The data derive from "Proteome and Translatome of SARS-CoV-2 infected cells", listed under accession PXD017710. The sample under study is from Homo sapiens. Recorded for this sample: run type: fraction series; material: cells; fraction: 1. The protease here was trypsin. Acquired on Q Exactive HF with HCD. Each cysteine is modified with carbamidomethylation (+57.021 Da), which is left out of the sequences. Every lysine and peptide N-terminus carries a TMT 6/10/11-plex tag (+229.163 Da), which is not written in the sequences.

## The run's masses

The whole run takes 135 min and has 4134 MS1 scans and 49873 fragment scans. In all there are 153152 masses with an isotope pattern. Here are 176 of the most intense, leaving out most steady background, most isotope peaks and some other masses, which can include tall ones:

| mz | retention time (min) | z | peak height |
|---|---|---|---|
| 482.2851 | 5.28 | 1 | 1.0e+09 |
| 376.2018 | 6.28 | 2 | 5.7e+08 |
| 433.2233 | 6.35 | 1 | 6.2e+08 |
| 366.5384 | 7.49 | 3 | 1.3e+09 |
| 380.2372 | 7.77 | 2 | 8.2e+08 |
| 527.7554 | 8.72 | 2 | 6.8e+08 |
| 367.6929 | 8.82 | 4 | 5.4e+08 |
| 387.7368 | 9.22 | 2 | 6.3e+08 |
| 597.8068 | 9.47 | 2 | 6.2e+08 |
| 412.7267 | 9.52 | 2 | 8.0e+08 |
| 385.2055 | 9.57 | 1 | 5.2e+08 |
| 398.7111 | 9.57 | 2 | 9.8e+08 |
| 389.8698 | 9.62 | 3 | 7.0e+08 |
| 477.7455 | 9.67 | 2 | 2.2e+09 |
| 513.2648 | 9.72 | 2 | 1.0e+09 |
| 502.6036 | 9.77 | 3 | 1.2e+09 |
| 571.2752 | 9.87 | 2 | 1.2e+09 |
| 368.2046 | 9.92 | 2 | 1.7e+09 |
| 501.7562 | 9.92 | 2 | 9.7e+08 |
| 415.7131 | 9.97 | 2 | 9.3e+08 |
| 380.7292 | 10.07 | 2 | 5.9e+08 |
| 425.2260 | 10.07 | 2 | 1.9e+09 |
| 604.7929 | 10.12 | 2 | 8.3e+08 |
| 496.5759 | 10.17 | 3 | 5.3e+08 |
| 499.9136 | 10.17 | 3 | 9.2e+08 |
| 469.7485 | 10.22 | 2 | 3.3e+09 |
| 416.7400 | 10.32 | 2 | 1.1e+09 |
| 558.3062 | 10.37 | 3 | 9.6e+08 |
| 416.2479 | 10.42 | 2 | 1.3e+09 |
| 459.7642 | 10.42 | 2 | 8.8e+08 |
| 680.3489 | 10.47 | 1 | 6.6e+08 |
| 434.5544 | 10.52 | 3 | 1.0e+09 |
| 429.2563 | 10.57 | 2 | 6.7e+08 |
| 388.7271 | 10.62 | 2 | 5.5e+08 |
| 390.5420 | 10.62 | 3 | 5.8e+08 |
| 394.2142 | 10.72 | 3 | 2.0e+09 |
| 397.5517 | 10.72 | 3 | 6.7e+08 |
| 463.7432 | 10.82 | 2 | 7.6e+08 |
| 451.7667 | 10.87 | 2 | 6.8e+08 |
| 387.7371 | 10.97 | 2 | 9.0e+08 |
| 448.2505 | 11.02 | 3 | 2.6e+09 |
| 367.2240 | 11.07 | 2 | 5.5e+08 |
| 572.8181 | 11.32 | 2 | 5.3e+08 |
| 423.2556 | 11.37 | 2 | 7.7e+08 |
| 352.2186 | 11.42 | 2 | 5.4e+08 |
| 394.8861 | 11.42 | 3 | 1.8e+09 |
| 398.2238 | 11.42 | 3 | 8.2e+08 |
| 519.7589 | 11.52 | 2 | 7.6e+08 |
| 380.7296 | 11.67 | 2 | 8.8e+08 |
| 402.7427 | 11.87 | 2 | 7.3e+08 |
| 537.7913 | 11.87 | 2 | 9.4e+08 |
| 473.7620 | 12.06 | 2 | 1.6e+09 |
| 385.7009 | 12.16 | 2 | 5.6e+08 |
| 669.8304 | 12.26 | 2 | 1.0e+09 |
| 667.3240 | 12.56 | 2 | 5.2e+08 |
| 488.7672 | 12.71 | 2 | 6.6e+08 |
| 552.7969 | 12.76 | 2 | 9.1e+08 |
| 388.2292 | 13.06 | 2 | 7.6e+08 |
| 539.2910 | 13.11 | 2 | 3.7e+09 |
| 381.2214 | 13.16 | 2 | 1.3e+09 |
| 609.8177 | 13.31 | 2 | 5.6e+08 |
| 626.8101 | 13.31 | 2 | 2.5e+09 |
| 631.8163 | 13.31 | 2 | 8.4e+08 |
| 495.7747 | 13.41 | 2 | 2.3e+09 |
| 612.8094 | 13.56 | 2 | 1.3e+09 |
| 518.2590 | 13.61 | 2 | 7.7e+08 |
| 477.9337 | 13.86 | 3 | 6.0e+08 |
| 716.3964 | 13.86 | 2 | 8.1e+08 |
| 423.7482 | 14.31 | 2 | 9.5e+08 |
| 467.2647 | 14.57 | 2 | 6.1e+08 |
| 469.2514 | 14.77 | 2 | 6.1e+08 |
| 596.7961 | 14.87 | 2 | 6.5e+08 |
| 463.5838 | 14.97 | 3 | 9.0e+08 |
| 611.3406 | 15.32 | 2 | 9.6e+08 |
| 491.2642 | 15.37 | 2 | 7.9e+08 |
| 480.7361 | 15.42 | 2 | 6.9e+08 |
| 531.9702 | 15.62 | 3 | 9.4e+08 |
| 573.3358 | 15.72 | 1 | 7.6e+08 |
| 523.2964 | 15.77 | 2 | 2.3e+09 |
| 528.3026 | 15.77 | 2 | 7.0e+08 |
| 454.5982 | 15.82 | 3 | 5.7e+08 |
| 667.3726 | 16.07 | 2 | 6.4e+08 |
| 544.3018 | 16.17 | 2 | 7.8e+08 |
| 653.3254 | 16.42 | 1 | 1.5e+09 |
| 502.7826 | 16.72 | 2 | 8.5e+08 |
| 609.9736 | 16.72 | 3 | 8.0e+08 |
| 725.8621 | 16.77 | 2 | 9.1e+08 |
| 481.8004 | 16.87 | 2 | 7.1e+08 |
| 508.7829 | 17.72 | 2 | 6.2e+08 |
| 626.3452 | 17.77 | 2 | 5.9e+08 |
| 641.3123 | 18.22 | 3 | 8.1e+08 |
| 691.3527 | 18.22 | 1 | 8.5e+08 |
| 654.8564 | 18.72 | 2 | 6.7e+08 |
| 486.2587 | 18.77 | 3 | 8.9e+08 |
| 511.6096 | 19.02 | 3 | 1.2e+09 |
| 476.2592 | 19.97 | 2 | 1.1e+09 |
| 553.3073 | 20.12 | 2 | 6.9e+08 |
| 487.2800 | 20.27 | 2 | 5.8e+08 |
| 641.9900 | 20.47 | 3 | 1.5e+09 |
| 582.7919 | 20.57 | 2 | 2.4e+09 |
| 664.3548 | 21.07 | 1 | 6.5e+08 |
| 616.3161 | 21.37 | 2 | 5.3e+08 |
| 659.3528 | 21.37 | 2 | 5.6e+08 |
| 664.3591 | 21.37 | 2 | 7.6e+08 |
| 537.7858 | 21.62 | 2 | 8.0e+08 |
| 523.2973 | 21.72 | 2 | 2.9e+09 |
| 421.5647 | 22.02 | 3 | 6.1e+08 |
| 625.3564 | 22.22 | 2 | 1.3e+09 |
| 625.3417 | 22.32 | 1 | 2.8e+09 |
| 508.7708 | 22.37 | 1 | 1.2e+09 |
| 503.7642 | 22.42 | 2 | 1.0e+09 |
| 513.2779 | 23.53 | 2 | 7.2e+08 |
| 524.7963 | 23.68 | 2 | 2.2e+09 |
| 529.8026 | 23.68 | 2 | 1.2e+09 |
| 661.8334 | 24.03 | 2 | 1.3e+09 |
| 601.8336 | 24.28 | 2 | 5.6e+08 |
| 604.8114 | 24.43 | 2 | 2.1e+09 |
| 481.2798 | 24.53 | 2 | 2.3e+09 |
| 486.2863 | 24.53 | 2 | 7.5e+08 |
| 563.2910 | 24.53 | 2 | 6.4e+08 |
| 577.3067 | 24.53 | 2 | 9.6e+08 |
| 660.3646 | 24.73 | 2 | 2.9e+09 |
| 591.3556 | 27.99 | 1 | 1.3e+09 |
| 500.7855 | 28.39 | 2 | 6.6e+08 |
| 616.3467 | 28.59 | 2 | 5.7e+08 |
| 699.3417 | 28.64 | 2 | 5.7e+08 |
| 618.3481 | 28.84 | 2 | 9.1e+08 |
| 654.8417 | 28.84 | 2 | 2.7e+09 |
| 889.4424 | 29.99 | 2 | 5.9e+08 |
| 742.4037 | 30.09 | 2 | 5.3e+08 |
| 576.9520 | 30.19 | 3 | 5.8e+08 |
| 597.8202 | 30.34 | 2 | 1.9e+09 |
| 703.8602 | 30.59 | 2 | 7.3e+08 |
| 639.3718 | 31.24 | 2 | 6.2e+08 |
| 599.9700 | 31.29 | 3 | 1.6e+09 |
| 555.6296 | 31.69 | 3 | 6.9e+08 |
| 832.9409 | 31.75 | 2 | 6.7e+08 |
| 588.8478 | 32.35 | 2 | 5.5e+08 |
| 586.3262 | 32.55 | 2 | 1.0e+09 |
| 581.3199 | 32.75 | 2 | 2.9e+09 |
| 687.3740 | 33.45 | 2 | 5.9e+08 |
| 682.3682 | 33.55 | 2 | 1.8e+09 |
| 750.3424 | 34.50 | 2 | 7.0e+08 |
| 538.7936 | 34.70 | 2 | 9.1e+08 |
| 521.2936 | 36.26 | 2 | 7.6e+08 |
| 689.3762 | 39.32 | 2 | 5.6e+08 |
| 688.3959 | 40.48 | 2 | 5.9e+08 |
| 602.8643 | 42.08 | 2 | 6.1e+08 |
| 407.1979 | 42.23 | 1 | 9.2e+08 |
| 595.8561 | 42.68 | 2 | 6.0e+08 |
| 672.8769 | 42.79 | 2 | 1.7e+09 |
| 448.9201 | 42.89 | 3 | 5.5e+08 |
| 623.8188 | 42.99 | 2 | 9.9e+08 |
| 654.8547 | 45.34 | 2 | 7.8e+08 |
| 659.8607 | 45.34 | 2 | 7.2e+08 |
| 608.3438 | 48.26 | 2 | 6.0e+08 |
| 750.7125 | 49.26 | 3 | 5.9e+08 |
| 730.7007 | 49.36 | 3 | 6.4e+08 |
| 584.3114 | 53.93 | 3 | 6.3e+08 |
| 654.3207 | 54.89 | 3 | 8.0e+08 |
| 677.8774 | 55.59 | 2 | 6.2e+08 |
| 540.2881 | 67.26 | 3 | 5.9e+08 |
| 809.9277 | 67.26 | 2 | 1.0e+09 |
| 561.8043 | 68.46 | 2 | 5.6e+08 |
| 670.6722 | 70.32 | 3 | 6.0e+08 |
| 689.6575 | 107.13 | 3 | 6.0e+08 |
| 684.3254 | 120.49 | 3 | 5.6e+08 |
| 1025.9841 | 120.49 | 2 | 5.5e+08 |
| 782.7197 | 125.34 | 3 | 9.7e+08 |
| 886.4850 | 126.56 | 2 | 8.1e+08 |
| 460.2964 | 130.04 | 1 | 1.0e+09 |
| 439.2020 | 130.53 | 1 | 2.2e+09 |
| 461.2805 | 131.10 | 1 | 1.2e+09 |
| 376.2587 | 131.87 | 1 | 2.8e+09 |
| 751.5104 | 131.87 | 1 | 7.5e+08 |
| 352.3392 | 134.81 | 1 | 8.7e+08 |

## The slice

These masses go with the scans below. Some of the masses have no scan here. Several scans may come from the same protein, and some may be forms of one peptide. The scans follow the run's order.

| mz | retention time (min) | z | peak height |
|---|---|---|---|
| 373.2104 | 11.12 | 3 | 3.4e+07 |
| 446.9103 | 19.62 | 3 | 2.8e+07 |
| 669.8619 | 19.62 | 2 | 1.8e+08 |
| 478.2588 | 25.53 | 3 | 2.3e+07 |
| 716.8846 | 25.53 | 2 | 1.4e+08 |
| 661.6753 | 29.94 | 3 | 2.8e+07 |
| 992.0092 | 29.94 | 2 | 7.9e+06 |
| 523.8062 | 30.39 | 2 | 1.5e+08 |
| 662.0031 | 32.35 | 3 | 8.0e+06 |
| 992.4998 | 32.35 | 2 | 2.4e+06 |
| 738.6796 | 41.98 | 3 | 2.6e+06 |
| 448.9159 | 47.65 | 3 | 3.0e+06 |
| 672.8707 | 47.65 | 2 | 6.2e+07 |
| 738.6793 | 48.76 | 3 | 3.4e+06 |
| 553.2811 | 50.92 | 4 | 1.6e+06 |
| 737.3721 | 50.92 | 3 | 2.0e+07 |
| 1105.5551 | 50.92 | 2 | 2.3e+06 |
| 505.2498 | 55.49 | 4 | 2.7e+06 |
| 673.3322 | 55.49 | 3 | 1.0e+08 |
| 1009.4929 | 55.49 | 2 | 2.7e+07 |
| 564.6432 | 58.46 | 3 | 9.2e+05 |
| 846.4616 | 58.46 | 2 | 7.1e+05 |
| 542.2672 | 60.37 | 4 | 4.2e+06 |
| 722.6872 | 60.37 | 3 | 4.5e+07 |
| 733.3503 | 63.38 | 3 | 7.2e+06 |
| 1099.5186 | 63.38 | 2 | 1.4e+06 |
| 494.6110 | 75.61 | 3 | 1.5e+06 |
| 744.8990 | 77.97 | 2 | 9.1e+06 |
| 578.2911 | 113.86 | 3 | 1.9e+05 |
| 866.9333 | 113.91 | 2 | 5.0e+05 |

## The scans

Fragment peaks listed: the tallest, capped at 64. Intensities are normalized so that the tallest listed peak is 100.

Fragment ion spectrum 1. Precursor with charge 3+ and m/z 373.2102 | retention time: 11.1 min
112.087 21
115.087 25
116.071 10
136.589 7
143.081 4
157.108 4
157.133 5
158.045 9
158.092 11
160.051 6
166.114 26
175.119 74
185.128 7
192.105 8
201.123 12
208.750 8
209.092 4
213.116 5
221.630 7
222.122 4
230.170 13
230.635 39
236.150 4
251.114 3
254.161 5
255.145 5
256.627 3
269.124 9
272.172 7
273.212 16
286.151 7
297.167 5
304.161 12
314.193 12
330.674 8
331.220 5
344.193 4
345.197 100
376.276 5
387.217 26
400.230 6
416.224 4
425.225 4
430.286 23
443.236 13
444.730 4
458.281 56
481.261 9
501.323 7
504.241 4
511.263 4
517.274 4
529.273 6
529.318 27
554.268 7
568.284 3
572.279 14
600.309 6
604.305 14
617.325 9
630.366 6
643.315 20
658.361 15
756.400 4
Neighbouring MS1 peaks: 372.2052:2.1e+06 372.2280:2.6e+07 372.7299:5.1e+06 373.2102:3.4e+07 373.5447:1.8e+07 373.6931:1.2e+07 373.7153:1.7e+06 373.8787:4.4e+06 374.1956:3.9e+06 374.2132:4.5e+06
Best hit: DLAEERR - 99%
From: Spectrin beta chain, non-erythrocytic 1 (SPTBN1, Q01082)
Annotation:
b1: 345.20
y1: 175.12
b2: 458.28
y3 2+: 230.64
b3: 529.32
y6 2+: 387.22
y2 2+: 166.11
a2: 430.29
imm R-NH3: 112.09
y5-NH3: 643.32
b4: 658.36
y4-NH3: 572.28
y3-NH3: 443.24
tag ion: 230.17
y2-NH3: 314.19
y1-NH3: 158.09
y5 2+: 330.67
y4-H2O 2+: 286.15
int LA: 185.13
a3: 501.32
y3-H2O 2+: 221.63
a4: 630.37
int LA-CO: 157.13
y2: 331.22
y3-NH3 2+: 222.12
y6-NH3: 756.40
y1-H2O: 157.11

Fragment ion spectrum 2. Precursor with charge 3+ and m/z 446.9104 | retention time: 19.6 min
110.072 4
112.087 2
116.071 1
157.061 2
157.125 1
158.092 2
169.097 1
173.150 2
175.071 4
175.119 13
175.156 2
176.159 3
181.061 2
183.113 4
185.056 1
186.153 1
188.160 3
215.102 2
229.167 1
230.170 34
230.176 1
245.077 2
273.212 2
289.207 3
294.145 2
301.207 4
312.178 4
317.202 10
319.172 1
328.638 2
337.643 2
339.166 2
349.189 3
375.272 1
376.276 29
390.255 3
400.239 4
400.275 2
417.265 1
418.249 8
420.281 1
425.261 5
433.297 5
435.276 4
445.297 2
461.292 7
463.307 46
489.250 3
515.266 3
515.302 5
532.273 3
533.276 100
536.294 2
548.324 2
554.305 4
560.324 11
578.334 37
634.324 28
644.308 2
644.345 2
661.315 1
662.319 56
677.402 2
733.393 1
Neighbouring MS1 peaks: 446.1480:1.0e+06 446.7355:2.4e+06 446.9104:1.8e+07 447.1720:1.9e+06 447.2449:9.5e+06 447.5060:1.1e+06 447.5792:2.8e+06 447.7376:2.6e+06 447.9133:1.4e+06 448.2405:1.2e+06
Best hit: STDEVDSK - 99%
From: Spectrin beta chain, non-erythrocytic 1 (SPTBN1, Q01082)
Annotation:
b3: 533.28
b4: 662.32
y2: 463.31
y3: 578.33
tag ion: 230.17
y1: 376.28
a4: 634.32
y3-H2O: 560.32
b1: 317.20
b2: 418.25
b2-H2O: 400.24
b3-H2O: 515.27
a2: 390.26
a1: 289.21
b4-H2O: 644.31
y2-H2O: 445.30
int VD: 215.10
y4: 677.40
int DE: 245.08

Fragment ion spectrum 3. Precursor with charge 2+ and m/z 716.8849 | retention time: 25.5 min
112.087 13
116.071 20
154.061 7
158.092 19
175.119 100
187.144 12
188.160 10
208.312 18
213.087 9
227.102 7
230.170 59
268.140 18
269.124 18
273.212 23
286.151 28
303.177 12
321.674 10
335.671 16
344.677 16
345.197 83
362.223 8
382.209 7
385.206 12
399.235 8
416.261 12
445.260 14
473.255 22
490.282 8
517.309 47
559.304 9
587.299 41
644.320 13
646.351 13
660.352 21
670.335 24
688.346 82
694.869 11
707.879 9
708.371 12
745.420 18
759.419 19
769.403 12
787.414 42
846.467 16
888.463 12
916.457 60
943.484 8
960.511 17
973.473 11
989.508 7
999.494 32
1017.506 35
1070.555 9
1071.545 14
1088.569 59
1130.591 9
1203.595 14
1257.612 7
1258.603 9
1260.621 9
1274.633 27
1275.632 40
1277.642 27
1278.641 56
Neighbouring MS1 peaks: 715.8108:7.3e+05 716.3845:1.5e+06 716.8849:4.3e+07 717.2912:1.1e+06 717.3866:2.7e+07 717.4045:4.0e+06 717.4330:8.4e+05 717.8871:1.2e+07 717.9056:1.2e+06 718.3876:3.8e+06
Best hit: DQNTVETLQR - 99%
From: Spectrin beta chain, non-erythrocytic 1 (SPTBN1, Q01082)
Annotation:
y1: 175.12
b1: 345.20
b4: 688.35
b6: 916.46
y9: 1088.57
tag ion: 230.17
y4: 517.31
b5: 787.41
b3: 587.30
b7: 1017.51
b7-H2O: 999.49
y2-NH3: 286.15
b4-H2O: 670.34
b2: 473.26
a4: 660.35
a5: 759.42
y1-NH3: 158.09
y6: 745.42
y8: 960.51
y7: 846.47
y9-NH3: 1071.55
a2: 445.26
imm R-NH3: 112.09
y5: 646.35
b5-H2O: 769.40
y3: 416.26
precursor-NH3 2+: 708.37
a6: 888.46
y2: 303.18
b8: 1130.59
precursor-H2O 2+: 707.88
y9-H2O: 1070.56
a3: 559.30
y3-NH3: 399.24
y8-NH3: 943.48
a7: 989.51

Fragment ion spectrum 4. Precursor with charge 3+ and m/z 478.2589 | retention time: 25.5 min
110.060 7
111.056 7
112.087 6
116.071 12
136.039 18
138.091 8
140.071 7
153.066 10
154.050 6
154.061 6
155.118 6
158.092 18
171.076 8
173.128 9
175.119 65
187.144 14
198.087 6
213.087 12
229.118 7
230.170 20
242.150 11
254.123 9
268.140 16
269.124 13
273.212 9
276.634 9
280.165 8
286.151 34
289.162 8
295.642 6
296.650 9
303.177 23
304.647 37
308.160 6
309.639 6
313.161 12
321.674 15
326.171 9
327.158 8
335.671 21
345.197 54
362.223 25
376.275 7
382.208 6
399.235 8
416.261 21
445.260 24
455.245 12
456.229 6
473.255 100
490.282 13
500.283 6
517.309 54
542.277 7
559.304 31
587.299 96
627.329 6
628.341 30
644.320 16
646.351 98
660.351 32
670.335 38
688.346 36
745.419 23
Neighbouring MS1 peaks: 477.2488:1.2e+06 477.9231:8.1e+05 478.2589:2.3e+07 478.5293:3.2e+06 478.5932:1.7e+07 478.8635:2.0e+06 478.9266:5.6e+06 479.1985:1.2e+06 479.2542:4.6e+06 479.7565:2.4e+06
Same neutral mass as scan 3, at another charge and at about the same time. Recurring here: that scan's b3, b4, y1, y2, y3, y4, y5 and y6.
Best hit: DQNTVETLQR - 99%
From: Spectrin beta chain, non-erythrocytic 1 (SPTBN1, Q01082)
Annotation:
b2: 473.26
y5: 646.35
b3: 587.30
y1: 175.12
y4: 517.31
b1: 345.20
b4-H2O: 670.34
b4: 688.35
y2-NH3: 286.15
a4: 660.35
a3: 559.30
y5-H2O: 628.34
a2: 445.26
y6: 745.42
y2: 303.18
y3: 416.26
tag ion: 230.17
y1-NH3: 158.09
b2-H2O: 455.25
int LQ: 242.15
y3-NH3: 399.24
int VE: 229.12
y4-NH3: 500.28
b2-NH3: 456.23
imm R-NH3: 112.09

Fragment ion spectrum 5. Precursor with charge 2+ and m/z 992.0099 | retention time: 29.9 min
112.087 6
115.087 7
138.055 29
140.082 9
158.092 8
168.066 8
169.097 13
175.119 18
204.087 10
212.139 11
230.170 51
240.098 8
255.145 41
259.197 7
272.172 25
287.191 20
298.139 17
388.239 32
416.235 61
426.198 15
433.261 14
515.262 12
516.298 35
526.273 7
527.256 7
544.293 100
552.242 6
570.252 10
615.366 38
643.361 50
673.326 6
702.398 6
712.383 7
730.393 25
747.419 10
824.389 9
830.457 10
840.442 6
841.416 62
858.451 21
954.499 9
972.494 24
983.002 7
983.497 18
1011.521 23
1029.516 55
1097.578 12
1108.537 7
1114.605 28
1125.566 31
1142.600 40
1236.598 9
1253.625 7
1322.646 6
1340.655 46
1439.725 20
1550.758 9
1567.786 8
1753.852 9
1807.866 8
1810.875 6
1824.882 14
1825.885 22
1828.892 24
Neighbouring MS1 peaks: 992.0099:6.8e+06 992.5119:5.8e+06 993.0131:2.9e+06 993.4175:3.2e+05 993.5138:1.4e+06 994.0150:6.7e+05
Best hit: GEQVSQNGLPAEQGSPR - 99%
From: Spectrin beta chain, non-erythrocytic 1 (SPTBN1, Q01082)
Annotation:
b3: 544.29
y8: 841.42
b2: 416.24
b8: 1029.52
tag ion: 230.17
b4: 643.36
y13: 1340.66
y2-NH3: 255.15
b9: 1142.60
a4: 615.37
a3: 516.30
a2: 388.24
y11: 1125.57
a9: 1114.61
b5: 730.39
y2: 272.17
b7: 972.49
y10: 1011.52
b6: 858.45
b1: 287.19
b12: 1439.73
precursor-NH3 2+: 983.50
y1: 175.12
int PAE: 298.14
int PAEQ: 426.20
int PA: 169.10
int PAEQGS: 570.25
a6: 830.46
y8-NH3: 824.39
b13-NH3: 1550.76
y9: 954.50
y12-NH3: 1236.60
y1-NH3: 158.09
b13: 1567.79
b5-H2O: 712.38
precursor-H2O 2+: 983.00
y12: 1253.63
y11-NH3: 1108.54
a1: 259.20
imm R-NH3: 112.09
a5: 702.40
b6-H2O: 840.44
y13-H2O: 1322.65
y6: 673.33

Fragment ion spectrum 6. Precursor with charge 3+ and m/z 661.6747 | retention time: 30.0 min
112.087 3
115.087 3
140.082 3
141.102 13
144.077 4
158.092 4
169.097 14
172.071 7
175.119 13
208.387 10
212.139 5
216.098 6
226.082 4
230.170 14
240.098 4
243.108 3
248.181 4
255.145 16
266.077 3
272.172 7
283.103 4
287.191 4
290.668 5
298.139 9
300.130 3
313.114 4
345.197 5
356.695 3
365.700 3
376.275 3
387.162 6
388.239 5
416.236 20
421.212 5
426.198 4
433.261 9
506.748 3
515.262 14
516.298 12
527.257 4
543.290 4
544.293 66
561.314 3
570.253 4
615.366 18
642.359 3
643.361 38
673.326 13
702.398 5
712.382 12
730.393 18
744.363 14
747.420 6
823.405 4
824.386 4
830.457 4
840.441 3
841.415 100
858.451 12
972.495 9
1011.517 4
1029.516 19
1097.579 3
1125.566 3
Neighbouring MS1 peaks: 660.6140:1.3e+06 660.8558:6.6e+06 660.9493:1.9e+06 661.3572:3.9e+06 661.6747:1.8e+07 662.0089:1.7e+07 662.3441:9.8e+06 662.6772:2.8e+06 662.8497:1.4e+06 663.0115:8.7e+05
The same neutral mass as scan 5, in a different charge state and at about the same time. Shared peaks include scan 5's b7, b8, y1, y2, y6, y8, y10 and y11.
Best hit: GEQVSQNGLPAEQGSPR - 98%
From: Spectrin beta chain, non-erythrocytic 1 (SPTBN1, Q01082)
Annotation:
y8: 841.42
b3: 544.29
b4: 643.36
b2: 416.24
b8: 1029.52
b5: 730.39
a4: 615.37
y2-NH3: 255.15
tag ion: 230.17
y7: 744.36
int PA: 169.10
int PA-CO: 141.10
y6: 673.33
y1: 175.12
b5-H2O: 712.38
a3: 516.30
b6: 858.45
b7: 972.50
int PAE: 298.14
y2: 272.17
int NG: 172.07
int SQ: 216.10
int SQNG: 387.16
a2: 388.24
y8 2+: 421.21
a5: 702.40
y8-H2O: 823.41
y8-NH3: 824.39
int PAEQGS: 570.25
y10: 1011.52
y1-NH3: 158.09
a6: 830.46
b1: 287.19
int PAEQ: 426.20
int NG-CO: 144.08
b6-H2O: 840.44
imm R-NH3: 112.09
int QN: 243.11
int QNG: 300.13
y11: 1125.57

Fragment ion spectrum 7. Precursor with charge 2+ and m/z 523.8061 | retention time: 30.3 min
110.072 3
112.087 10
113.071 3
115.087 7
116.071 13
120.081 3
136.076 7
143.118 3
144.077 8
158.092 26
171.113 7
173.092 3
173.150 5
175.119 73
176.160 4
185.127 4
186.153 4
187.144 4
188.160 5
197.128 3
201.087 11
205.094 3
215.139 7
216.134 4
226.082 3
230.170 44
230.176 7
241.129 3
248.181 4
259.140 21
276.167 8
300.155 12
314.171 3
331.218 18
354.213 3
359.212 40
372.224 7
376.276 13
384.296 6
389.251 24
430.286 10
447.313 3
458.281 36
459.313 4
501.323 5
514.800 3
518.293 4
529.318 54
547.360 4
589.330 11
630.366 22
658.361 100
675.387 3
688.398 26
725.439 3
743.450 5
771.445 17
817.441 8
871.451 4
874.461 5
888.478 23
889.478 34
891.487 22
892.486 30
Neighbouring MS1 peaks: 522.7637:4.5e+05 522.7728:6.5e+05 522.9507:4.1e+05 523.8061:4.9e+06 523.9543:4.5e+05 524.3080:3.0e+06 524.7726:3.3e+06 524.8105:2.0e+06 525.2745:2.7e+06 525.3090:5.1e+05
Best hit: EVAELTR - 99%
From: Spectrin beta chain, non-erythrocytic 1 (SPTBN1, Q01082)
Annotation:
b4: 658.36
y1: 175.12
b3: 529.32
tag ion: 230.17
b1: 359.21
b2: 458.28
y1-NH3: 158.09
y6: 688.40
y3: 389.25
a4: 630.37
y2-NH3: 259.14
a1: 331.22
b5: 771.45
int VAE: 300.16
int AE: 201.09
y5: 589.33
imm R-NH3: 112.09
a2: 430.29
y2: 276.17
int LT: 215.14
int VA: 171.11
y3-NH3: 372.22
a5: 743.45
a3: 501.32
y4: 518.29
int LT-CO: 187.14
int AEL: 314.17
int LT-H2O: 197.13
int VA-CO: 143.12
precursor-H2O 2+: 514.80
int AE-CO: 173.09

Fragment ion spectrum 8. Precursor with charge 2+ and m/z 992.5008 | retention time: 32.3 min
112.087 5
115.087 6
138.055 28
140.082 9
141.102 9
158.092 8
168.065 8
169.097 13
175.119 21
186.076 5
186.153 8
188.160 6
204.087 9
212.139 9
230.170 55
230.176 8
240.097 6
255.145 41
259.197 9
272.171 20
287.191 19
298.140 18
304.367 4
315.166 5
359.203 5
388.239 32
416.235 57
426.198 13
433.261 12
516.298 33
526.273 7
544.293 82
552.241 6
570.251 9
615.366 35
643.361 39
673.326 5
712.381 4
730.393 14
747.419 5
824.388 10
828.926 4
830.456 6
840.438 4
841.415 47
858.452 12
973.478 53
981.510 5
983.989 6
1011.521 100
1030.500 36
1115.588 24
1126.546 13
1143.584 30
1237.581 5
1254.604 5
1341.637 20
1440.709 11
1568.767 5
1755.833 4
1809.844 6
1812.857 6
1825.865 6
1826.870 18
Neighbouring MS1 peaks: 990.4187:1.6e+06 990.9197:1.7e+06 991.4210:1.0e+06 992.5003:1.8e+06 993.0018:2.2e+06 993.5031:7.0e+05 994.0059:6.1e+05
Compared with scan 5, the neutral mass is about 0.98 Da heavier. Shared peaks include scan 5's b4, b5, b6, y1, y2, y6, y8 and y10. Moved by the same mass: scan 5's b7 to 973.48, b8 to 1030.50, b9 to 1143.58, b12 to 1440.71, b13 to 1568.77.
Best hit: GEQVSQN[Deamidated]GLPAEQGSPR - 99%
From: Spectrin beta chain, non-erythrocytic 1 (SPTBN1, Q01082)
Annotation:
y10: 1011.52
b3: 544.29
b2: 416.24
tag ion: 230.17
b7: 973.48
y8: 841.42
y2-NH3: 255.15
b4: 643.36
b8: 1030.50
a4: 615.37
a3: 516.30
a2: 388.24
b9: 1143.58
a9: 1115.59
y1: 175.12
y2: 272.17
y13: 1341.64
b1: 287.19
int PAE: 298.14
b5: 730.39
y11: 1126.55
int PA: 169.10
int PAEQ: 426.20
b6: 858.45
b12: 1440.71
y8-NH3: 824.39
a1: 259.20
int PA-CO: 141.10
int PAEQGS: 570.25
y1-NH3: 158.09
a6: 830.46
precursor-NH3 2+: 983.99
y12: 1254.60
int QVS: 315.17
imm R-NH3: 112.09
y6: 673.33
y12-NH3: 1237.58
b13: 1568.77
y3: 359.20
b6-H2O: 840.44
b5-H2O: 712.38

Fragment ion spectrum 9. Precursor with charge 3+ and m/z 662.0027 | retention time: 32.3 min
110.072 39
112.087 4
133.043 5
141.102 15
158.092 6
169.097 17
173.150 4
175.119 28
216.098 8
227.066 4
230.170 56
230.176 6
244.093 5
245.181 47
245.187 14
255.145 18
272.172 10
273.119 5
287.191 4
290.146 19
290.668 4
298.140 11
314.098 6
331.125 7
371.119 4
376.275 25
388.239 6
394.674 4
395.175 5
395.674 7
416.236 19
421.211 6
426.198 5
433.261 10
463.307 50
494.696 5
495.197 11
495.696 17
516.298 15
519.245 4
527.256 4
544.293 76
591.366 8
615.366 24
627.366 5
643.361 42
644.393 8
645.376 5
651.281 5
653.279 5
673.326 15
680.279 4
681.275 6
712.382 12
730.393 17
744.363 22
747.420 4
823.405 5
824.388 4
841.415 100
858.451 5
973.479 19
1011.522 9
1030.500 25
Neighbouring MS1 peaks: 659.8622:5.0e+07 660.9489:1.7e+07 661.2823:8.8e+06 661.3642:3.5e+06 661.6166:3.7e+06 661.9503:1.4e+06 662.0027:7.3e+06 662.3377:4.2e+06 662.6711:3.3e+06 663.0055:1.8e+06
The same neutral mass as scan 8, in a different charge state and at about the same time. Shared peaks include scan 8's b6, b7, b8, y1, y2, y6, y8 and y10.
Best hit: GEQVSQN[Deamidated]GLPAEQGSPR - 98%
From: Spectrin beta chain, non-erythrocytic 1 (SPTBN1, Q01082)
Annotation:
y8: 841.42
b3: 544.29
tag ion: 230.17
b4: 643.36
y1: 175.12
b8: 1030.50
a4: 615.37
y7: 744.36
b7: 973.48
b2: 416.24
y2-NH3: 255.15
int PA: 169.10
b5: 730.39
int PA-CO: 141.10
y6: 673.33
a3: 516.30
b5-H2O: 712.38
int PAE: 298.14
y2: 272.17
y10: 1011.52
int SQ: 216.10
int SQN[Deamidated]: 331.13
y1-NH3: 158.09
a2: 388.24
y8 2+: 421.21
b6: 858.45
y8-H2O: 823.41
int QGS: 273.12
int QN[Deamidated]: 244.09
int PAEQ: 426.20
y8-NH3: 824.39
imm R-NH3: 112.09
b1: 287.19

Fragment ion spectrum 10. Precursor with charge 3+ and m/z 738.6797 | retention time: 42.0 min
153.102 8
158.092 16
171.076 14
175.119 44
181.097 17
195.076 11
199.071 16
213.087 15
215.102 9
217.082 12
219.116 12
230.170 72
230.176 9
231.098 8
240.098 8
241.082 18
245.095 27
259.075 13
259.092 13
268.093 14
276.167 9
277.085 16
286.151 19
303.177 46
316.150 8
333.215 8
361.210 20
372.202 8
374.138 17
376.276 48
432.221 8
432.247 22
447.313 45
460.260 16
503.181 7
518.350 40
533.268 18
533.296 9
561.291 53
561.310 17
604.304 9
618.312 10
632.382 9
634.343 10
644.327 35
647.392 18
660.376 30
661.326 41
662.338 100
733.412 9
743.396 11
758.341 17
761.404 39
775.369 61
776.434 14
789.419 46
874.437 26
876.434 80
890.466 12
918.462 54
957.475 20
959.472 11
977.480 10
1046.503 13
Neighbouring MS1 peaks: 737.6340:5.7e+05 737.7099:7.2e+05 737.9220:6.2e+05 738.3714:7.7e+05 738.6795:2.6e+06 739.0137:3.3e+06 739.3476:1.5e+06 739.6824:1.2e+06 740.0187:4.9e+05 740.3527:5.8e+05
Best hit: MAETVDTSEM[Oxidation]VNGATEQR - 99%
From: Spectrin beta chain, non-erythrocytic 1 (SPTBN1, Q01082)
Annotation:
b4: 662.34
b6: 876.43
tag ion: 230.17
y7: 775.37
b3: 561.29
y2: 303.18
y1: 175.12
y6: 661.33
b5: 761.40
b4-H2O: 644.33
y8: 874.44
b2: 432.25
y9-CH4SO: 957.48
b1: 361.21
y2-NH3: 286.15
y4: 533.27
y7-NH3: 758.34
y1-NH3: 158.09
int DT-H2O: 199.07
int EM[Oxidation]: 277.09
int ET-H2O: 213.09
int EM[Oxidation]-H2O: 259.08
b8-H2O: 1046.50
int DT: 217.08
b5-H2O: 743.40
b7-H2O: 959.47
a4: 634.34
b7: 977.48
a3: 533.30
int VD: 215.10
y5: 604.30
a5: 733.41
int ET: 231.10
y3: 432.22
int TVD: 316.15
a1: 333.22

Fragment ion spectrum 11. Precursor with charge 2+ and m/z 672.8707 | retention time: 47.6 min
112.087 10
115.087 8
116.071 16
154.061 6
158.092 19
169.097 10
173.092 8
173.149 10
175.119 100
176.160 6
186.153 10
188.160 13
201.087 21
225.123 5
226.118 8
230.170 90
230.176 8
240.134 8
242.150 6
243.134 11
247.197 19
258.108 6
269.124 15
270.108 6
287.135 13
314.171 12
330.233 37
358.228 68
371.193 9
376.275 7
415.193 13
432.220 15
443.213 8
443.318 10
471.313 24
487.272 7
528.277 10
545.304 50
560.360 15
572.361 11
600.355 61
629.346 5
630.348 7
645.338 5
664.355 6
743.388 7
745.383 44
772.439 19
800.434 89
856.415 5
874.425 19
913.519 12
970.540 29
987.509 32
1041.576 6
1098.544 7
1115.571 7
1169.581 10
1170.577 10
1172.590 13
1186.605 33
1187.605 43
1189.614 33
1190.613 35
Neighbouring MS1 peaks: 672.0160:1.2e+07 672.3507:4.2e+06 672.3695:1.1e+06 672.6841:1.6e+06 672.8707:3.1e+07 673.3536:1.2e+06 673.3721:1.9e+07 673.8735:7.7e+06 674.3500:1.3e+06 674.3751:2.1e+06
Best hit: QLEAELGAER - 99%
From: Sepiapterin reductase (SPR, P35270)
Annotation:
y1: 175.12
tag ion: 230.17
b5: 800.43
b1: 358.23
b3: 600.36
y5: 545.30
y7: 745.38
a1: 330.23
y9: 987.51
b7: 970.54
b2: 471.31
int EA: 201.09
y1-NH3: 158.09
a5: 772.44
y8: 874.43
y4: 432.22
y2-NH3: 287.14
y4-NH3: 415.19
int LEA: 314.17
b6: 913.52
a3: 572.36
int LE: 243.13
a2: 443.32
y5-NH3: 528.28
imm R-NH3: 112.09
int AELG: 371.19
int EA-CO: 173.09
int LEAE: 443.21
int LGA: 242.15
int GAE: 258.11
b8: 1041.58
precursor-NH3 2+: 664.36
y8-H2O: 856.42
int LE-H2O: 225.12
Likely interfering peptide: GAEAANVTGPDGVPVEGSR, charge 3, m/z 671.35; its peaks: b3 487.27, b5 629.35, b6 743.39, y12 1170.58

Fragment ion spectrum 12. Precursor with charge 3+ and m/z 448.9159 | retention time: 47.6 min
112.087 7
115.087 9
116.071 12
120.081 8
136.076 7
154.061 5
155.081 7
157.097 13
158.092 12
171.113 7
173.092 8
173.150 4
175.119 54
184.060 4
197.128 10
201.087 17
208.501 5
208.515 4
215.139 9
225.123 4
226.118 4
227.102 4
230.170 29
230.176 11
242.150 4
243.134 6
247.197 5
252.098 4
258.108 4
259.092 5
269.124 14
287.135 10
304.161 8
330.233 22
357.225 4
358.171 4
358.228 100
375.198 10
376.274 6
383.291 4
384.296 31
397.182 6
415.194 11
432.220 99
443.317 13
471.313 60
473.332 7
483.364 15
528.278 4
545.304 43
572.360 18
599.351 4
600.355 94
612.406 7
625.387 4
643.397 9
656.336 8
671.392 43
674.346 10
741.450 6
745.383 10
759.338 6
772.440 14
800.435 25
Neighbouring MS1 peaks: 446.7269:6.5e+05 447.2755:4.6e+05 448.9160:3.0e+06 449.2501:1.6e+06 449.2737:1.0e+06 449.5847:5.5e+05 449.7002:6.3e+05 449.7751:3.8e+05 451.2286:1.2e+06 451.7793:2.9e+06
The same neutral mass as scan 11, at another charge and at about the same time. Recurring here: scan 11's b1, b2, b3, b5, y1, y4, y5 and y7.
Best hit: QLEAELGAER - 99%
From: Sepiapterin reductase (SPR, P35270)
Annotation:
b1: 358.23
y4: 432.22
b3: 600.36
b2: 471.31
y1: 175.12
y5: 545.30
b4: 671.39
tag ion: 230.17
b5: 800.44
a1: 330.23
a3: 572.36
int EA: 201.09
a5: 772.44
a2: 443.32
y1-NH3: 158.09
y4-NH3: 415.19
y2-NH3: 287.14
y6: 674.35
y7: 745.38
y3: 375.20
a4: 643.40
int LE-CO: 215.14
int EA-CO: 173.09
y6-H2O: 656.34
y2: 304.16
int LG: 171.11
imm R-NH3: 112.09
int LE: 243.13
y3-NH3: 358.17
int LE-H2O: 225.12
int LGA: 242.15
int GAE: 258.11
y5-NH3: 528.28

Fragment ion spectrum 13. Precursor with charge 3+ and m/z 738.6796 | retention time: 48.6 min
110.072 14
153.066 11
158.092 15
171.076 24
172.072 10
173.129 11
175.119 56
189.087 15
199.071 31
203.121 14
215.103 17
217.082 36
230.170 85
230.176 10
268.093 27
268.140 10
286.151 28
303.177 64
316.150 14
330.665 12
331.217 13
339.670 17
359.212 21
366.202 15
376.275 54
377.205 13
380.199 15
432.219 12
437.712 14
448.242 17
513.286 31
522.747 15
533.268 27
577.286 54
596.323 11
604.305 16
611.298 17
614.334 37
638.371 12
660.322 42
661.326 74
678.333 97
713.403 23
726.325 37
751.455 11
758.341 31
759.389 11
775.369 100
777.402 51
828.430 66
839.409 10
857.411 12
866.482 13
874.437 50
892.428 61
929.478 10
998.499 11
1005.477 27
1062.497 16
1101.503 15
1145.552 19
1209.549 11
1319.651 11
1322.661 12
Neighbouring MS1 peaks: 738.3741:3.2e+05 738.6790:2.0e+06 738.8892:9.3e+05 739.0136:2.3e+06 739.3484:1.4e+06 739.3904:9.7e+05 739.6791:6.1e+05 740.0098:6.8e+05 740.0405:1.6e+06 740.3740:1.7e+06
The same precursor as scan 10, but 7 min later. A modification may sit on another residue here, which would move the fragments between the two sites. Recurring here: scan 10's y1, y2, y3, y4, y5, y6, y7 and y8.
Best hit: M[Oxidation]AETVDTSEMVNGATEQR - 99%
From: Spectrin beta chain, non-erythrocytic 1 (SPTBN1, Q01082)
Annotation:
y7: 775.37
b4: 678.33
tag ion: 230.17
y6: 661.33
b6-CH4SO: 828.43
y2: 303.18
b6: 892.43
y1: 175.12
b3: 577.29
b5: 777.40
y8: 874.44
b4-H2O: 660.32
b4-CH4SO: 614.33
int DT: 217.08
int DT-H2O: 199.07
b3-CH4SO: 513.29
y7-NH3: 758.34
y2-NH3: 286.15
y4: 533.27
y9: 1005.48
int TS-H2O: 171.08
b5-CH4SO: 713.40
b9-CH4SO: 1145.55
b2: 448.24
int VD: 215.10
y5: 604.31
b8-H2O: 1062.50
y1-NH3: 158.09
int TS: 189.09
int TVD: 316.15
b1: 377.21
y8-NH3: 857.41
y3: 432.22
b5-H2O: 759.39
b9: 1209.55
int NG: 172.07
b7-CH4SO: 929.48

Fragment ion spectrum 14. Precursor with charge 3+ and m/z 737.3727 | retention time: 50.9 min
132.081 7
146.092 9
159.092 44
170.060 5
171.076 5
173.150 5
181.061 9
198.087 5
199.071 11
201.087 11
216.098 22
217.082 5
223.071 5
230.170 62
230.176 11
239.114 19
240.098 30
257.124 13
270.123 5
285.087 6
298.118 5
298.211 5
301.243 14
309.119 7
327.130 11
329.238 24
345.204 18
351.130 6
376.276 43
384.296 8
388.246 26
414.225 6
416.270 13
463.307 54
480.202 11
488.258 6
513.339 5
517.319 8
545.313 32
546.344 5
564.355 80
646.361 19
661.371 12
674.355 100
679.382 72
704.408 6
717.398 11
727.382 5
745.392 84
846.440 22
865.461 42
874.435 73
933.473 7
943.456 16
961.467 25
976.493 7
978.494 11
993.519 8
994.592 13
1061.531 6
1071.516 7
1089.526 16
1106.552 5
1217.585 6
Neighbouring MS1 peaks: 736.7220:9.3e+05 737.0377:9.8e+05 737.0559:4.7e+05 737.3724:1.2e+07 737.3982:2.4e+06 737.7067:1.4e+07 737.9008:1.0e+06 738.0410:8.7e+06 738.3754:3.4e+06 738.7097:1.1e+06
Best hit: VSEEAESQQQWDTSK - 99%
From: Spectrin beta chain, non-erythrocytic 1 (SPTBN1, Q01082)
Annotation:
b4: 674.36
b5: 745.39
y3: 564.36
b6: 874.44
y4: 679.38
tag ion: 230.17
y2: 463.31
imm W: 159.09
y1: 376.28
y5: 865.46
b3: 545.31
b7: 961.47
b1: 329.24
int SQ: 216.10
a6: 846.44
a4: 646.36
b8: 1089.53
b7-H2O: 943.46
a1: 301.24
b2: 416.27
int QQ: 257.12
y4-H2O: 661.37
a5: 717.40
int SE-H2O: 199.07
int EA: 201.09
a3: 517.32
y6: 993.52
b8-H2O: 1071.52
a7: 933.47
y6-NH3: 976.49
b9: 1217.59
a8: 1061.53
y6-H2O 2+: 488.26
int SQ-H2O: 198.09
int SE: 217.08
y3-H2O: 546.34
b5-H2O: 727.38

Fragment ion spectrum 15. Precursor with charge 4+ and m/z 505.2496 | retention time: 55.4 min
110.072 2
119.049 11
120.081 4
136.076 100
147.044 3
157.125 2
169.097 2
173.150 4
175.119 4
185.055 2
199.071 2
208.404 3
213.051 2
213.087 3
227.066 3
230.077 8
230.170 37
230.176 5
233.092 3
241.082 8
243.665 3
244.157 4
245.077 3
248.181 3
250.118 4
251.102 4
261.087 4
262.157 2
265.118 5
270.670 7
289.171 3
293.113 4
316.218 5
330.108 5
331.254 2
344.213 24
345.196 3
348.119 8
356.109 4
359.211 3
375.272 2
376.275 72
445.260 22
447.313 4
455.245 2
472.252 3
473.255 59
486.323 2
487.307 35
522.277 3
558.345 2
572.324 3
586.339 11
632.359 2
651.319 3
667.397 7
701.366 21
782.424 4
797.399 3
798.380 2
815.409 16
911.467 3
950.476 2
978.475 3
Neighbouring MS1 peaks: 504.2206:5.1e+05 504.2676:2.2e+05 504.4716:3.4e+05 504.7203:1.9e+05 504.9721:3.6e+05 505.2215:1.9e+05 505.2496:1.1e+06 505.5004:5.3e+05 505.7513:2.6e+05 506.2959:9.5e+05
Best hit: NEIDNYEEDYQK - 99%
From: Spectrin beta chain, non-erythrocytic 1 (SPTBN1, Q01082)
Annotation:
imm Y: 136.08
y1: 376.28
b2: 473.26
tag ion: 230.17
y2-NH3: 487.31
b1: 344.21
a2: 445.26
b4: 701.37
b5: 815.41
b3: 586.34
int DN: 230.08
y3: 667.40
int YE-CO: 265.12
a1: 316.22
int YE: 293.11
y2-NH3 2+: 244.16
y4: 782.42
int ED-H2O: 227.07
b5-H2O: 797.40
int ED: 245.08
y5: 911.47
b6: 978.48
y2-H2O: 486.32
a3: 558.35
b2-H2O: 455.25
a6: 950.48
b5-NH3: 798.38

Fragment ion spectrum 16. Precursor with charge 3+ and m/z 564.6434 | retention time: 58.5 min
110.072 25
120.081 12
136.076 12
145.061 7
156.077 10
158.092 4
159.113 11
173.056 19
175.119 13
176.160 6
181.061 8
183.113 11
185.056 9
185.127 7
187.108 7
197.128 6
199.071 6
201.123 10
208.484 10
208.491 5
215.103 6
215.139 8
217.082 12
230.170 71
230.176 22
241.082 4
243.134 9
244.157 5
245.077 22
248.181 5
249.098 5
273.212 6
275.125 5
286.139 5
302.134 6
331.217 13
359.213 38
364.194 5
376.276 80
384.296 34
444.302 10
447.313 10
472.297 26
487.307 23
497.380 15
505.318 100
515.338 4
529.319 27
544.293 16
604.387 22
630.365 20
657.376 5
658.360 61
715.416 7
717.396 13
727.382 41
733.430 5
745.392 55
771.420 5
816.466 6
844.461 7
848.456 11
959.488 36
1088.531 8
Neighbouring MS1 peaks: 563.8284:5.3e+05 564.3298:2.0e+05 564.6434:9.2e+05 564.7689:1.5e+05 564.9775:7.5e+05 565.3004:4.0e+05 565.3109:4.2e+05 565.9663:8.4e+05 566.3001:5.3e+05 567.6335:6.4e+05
Best hit: EIGQ[Deamidated]SVDEVEK - 99%
From: Spectrin beta chain, non-erythrocytic 1 (SPTBN1, Q01082)
Annotation:
y2: 505.32
y1: 376.28
tag ion: 230.17
b4: 658.36
b5: 745.39
b5-H2O: 727.38
b1: 359.21
b7: 959.49
b3: 529.32
b2: 472.30
y2-H2O: 487.31
y3: 604.39
int DE: 245.08
a4: 630.37
a1: 331.22
a5: 717.40
int Q[Deamidated]S: 217.08
y5: 848.46
int SV-CO: 159.11
a2: 444.30
b8: 1088.53
y4-H2O: 715.42
b6: 844.46
int SV: 187.11
int VD: 215.10
int Q[Deamidated]S-H2O: 199.07
a6: 816.47
int SVD: 302.13
y4: 733.43
y2-H2O 2+: 244.16

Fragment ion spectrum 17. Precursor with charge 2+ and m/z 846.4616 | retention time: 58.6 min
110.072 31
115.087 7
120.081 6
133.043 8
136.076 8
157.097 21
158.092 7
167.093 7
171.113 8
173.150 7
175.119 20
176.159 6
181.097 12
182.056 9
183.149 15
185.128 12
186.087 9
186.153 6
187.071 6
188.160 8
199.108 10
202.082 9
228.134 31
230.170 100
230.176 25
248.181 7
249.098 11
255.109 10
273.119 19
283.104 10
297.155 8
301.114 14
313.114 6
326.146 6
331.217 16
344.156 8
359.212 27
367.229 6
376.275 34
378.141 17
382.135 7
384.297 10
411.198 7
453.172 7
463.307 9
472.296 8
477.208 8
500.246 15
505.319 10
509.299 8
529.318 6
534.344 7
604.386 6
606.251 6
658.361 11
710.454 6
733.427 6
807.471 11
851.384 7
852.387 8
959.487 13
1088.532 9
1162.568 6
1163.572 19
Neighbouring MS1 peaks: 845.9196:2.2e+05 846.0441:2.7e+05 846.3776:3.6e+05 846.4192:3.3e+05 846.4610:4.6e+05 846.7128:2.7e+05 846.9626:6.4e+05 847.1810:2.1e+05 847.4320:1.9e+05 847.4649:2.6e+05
The same neutral mass as scan 16, in a different charge state and at about the same time. The peaks in common include scan 16's b3, b4, b7, b8, y1, y2, y3 and y4.
Best hit: EIGQ[Deamidated]SVDEVEK - 99%
From: Spectrin beta chain, non-erythrocytic 1 (SPTBN1, Q01082)
Annotation:
tag ion: 230.17
y1: 376.28
b1: 359.21
a1: 331.22
b7: 959.49
b4: 658.36
y2: 505.32
b8: 1088.53
b2: 472.30
y4: 733.43
b3: 529.32
y3: 604.39

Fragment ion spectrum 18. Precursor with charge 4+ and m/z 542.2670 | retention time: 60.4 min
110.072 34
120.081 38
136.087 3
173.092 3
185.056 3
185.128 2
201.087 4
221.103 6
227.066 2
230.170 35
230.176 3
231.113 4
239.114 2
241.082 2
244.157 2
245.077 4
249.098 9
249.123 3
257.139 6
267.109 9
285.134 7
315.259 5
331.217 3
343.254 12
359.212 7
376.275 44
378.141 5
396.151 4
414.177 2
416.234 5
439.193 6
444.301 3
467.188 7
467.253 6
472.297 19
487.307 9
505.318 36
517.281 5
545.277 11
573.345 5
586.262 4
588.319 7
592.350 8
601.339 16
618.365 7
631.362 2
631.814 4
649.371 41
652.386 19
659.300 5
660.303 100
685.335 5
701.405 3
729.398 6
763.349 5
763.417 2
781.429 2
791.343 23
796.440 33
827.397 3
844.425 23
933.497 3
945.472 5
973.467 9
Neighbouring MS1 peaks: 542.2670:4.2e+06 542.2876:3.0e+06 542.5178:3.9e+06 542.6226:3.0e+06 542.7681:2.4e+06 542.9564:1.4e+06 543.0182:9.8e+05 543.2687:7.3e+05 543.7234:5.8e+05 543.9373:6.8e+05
Best hit: EGEDMIAEEHFGSEK - 99%
From: Spectrin beta chain, non-erythrocytic 1 (SPTBN1, Q01082)
Annotation:
b4: 660.30
y1: 376.28
y4: 649.37
imm F: 120.08
y2: 505.32
tag ion: 230.17
imm H: 110.07
y5: 796.44
b5: 791.34
b3: 545.28
int EH-H2O: 249.10
int EH: 267.11
y2-H2O: 487.31
y3: 592.35
b1: 359.21
int AEEH: 467.19
int HF: 285.13
int HF-CO: 257.14
y6 2+: 467.25
b2: 416.23
a3: 517.28
a5: 763.35
int EEH-H2O: 378.14
int EEH: 396.15
int AE: 201.09
y9 2+: 631.81
int ED: 245.08
int AE-CO: 173.09
y6: 933.50
a1: 331.22
int ED-H2O: 227.07
int EHF: 414.18
y4-H2O: 631.36
int IA: 185.13
y2-H2O 2+: 244.16
int EH-CO: 239.11
Likely interfering peptide: LEEQDEFEK, charge 3, m/z 542.29; its peaks: b2 472.30, b3 601.34, y3 652.39, b4 729.40, y4 781.43, b5 844.43, b6 973.47

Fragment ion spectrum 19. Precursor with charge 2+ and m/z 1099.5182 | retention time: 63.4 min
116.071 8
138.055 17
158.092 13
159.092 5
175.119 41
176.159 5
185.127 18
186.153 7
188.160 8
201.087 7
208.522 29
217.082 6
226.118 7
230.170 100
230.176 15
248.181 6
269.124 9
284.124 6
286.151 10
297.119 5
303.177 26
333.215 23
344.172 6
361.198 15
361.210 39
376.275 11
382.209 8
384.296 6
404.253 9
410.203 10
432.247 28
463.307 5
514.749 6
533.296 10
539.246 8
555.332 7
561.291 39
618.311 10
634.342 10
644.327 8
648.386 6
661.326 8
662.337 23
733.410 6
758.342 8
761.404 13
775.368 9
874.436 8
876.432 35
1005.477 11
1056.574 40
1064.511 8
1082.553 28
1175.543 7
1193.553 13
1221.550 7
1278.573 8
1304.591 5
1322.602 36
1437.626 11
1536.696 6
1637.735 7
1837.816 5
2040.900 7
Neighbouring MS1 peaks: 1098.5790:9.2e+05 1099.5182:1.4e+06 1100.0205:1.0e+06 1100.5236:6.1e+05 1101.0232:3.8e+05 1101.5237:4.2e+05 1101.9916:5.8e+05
Relative to scan 13, the neutral mass is about 16.00 Da lighter. Shared peaks include that scan's y1, y2, y6, y7, y8 and y9. Moved by the same mass: that scan's b1 to 361.21, b2 to 432.25, b3 to 561.29, b4 to 662.34, b5 to 761.40.
Best hit: MAETVDTSEMVNGATEQR - 99%
From: Spectrin beta chain, non-erythrocytic 1 (SPTBN1, Q01082)
Annotation:
tag ion: 230.17
y1: 175.12
b3: 561.29
b1: 361.21
y12: 1322.60
b6: 876.43
b2: 432.25
y2: 303.18
b4: 662.34
a1: 333.22
b5: 761.40
b9: 1193.55
y1-NH3: 158.09
y9: 1005.48
y13: 1437.63
y2-NH3: 286.15
a4: 634.34
a3: 533.30
y7: 775.37
a2: 404.25
b4-H2O: 644.33
b8: 1064.51
y8: 874.44
y6: 661.33
y7-NH3: 758.34
y11: 1221.55
y15: 1637.74
int AE: 201.09
b9-H2O: 1175.54
a5: 733.41
int DT: 217.08
y14: 1536.70
y17: 1837.82
y12-H2O: 1304.59

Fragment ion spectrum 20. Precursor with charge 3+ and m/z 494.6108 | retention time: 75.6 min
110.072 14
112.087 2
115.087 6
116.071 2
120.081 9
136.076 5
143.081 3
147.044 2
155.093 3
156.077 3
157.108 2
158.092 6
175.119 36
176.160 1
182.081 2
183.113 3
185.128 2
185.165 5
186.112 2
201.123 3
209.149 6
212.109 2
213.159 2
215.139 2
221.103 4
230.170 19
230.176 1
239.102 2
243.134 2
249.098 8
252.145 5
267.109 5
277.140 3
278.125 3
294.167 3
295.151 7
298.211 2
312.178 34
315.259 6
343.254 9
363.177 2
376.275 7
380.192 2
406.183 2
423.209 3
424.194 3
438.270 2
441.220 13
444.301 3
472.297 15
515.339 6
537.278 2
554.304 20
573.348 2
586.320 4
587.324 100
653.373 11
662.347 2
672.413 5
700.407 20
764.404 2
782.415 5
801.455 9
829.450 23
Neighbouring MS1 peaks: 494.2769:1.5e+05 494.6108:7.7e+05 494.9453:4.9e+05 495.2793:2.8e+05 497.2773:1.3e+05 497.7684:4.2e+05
Best hit: LEDLEVIQ[Deamidated]HR - 99%
From: Spectrin beta chain, non-erythrocytic 1 (SPTBN1, Q01082)
Annotation:
b3: 587.32
y1: 175.12
y2: 312.18
b5: 829.45
y4: 554.30
b4: 700.41
tag ion: 230.17
b2: 472.30
imm H: 110.07
y3: 441.22
y5: 653.37
b1: 343.25
a5: 801.46
y2-NH3: 295.15
y1-NH3: 158.09
a1: 315.26
y6: 782.42
int VI-CO: 185.17
int Q[Deamidated]H: 267.11
a4: 672.41
y2-H2O: 294.17
a2: 444.30
y3-H2O: 423.21
y3-NH3: 424.19
int LE: 243.13
imm R-NH3: 112.09
y6-H2O: 764.40
int IQ[Deamidated]H: 380.19
int LE-CO: 215.14
y4-NH3: 537.28
y1-H2O: 157.11
int VI: 213.16

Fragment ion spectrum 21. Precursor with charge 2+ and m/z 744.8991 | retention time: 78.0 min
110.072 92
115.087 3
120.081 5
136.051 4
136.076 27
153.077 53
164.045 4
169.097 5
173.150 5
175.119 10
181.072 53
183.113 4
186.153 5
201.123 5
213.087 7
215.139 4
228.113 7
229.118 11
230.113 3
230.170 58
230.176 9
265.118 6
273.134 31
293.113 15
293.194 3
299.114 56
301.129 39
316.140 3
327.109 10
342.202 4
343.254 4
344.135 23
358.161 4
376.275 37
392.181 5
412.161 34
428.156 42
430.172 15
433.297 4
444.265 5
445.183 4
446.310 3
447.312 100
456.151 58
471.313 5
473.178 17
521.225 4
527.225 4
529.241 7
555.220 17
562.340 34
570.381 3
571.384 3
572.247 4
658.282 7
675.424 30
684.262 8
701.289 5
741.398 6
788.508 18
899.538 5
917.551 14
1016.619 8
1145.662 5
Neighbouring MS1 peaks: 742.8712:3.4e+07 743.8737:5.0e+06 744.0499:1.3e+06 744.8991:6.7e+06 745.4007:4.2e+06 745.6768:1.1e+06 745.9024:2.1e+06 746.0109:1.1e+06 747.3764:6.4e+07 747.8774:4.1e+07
Best hit: no reliable match

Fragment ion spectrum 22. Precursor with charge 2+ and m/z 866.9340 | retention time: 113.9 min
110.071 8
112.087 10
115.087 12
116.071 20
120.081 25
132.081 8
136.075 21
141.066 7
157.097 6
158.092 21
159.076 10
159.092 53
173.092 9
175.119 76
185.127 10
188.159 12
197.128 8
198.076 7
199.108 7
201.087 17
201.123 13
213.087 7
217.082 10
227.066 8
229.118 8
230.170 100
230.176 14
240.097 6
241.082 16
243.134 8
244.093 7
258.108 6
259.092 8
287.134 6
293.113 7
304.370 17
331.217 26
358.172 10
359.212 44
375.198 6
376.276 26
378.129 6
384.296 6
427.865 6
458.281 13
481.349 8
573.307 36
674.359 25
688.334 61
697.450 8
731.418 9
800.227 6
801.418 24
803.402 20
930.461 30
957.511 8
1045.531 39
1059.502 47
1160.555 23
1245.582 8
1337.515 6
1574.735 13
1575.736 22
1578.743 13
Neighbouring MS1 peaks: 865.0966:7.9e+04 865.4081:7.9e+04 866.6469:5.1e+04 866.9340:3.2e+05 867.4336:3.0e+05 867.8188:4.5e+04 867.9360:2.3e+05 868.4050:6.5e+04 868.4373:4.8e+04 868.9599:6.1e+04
Best hit: EVDDLEQ[Deamidated]WIAER - 99%
From: Spectrin beta chain, non-erythrocytic 1 (SPTBN1, Q01082)
Annotation:
tag ion: 230.17
y1: 175.12
b4: 688.33
imm W: 159.09
b7: 1059.50
b1: 359.21
y8: 1045.53
b3: 573.31
b6: 930.46
a1: 331.22
y5: 674.36
b5: 801.42
y9: 1160.56
y1-NH3: 158.09
y6: 803.40
int AE: 201.09
int EQ[Deamidated]-H2O: 241.08
int DL-CO: 201.12
b2: 458.28
int IA: 185.13
y3-NH3: 358.17
imm R-NH3: 112.09
int AE-CO: 173.09
int EQ[Deamidated]: 259.09
int LE: 243.13
b8: 1245.58
int DL: 229.12
y3: 375.20
y2-NH3: 287.13

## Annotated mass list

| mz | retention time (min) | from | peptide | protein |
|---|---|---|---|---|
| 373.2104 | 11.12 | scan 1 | DLAEERR | SPTBN1 |
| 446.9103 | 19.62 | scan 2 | STDEVDSK | SPTBN1 |
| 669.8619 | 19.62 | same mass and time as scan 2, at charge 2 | STDEVDSK | SPTBN1 |
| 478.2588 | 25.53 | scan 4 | DQNTVETLQR | SPTBN1 |
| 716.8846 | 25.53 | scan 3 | DQNTVETLQR | SPTBN1 |
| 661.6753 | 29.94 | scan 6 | GEQVSQNGLPAEQGSPR | SPTBN1 |
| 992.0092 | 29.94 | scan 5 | GEQVSQNGLPAEQGSPR | SPTBN1 |
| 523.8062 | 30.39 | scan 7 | EVAELTR | SPTBN1 |
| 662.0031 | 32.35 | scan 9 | GEQVSQN[Deamidated]GLPAEQGSPR | SPTBN1 |
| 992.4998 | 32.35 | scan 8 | GEQVSQN[Deamidated]GLPAEQGSPR | SPTBN1 |
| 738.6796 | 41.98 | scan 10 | MAETVDTSEM[Oxidation]VNGATEQR | SPTBN1 |
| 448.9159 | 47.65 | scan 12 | QLEAELGAER | SPR |
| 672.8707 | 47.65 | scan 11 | QLEAELGAER | SPR |
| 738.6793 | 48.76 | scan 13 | M[Oxidation]AETVDTSEMVNGATEQR | SPTBN1 |
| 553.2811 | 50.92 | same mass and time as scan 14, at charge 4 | VSEEAESQQQWDTSK | SPTBN1 |
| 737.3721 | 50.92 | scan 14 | VSEEAESQQQWDTSK | SPTBN1 |
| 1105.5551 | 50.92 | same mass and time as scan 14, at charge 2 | VSEEAESQQQWDTSK | SPTBN1 |
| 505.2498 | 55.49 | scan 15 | NEIDNYEEDYQK | SPTBN1 |
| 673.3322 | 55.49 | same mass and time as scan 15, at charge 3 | NEIDNYEEDYQK | SPTBN1 |
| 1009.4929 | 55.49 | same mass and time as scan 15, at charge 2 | NEIDNYEEDYQK | SPTBN1 |
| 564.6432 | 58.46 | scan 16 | EIGQ[Deamidated]SVDEVEK | SPTBN1 |
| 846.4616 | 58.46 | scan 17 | EIGQ[Deamidated]SVDEVEK | SPTBN1 |
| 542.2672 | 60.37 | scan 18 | EGEDMIAEEHFGSEK | SPTBN1 |
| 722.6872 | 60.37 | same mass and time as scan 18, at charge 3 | EGEDMIAEEHFGSEK | SPTBN1 |
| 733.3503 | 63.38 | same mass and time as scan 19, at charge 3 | MAETVDTSEMVNGATEQR | SPTBN1 |
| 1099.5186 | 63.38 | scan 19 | MAETVDTSEMVNGATEQR | SPTBN1 |
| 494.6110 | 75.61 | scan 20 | LEDLEVIQ[Deamidated]HR | SPTBN1 |
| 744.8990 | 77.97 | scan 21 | unlabelled | - |
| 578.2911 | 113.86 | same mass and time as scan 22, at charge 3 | EVDDLEQ[Deamidated]WIAER | SPTBN1 |
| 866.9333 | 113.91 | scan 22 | EVDDLEQ[Deamidated]WIAER | SPTBN1 |

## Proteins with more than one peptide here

- Scans 1, 2, 3, 4, 5, 6, 7, 8, 9, 10, 13, 14, 15, 16, 17, 18, 19, 20 and 22: 12 peptides of Spectrin beta chain, non-erythrocytic 1 (SPTBN1, Q01082). These scans cover residues 700-714, 833-839, 881-890, 1109-1120, 1452-1459, 1685-1691, 1706-1717, 1835-1844, 2044-2054 and 2109-2158 of its 2364 residues.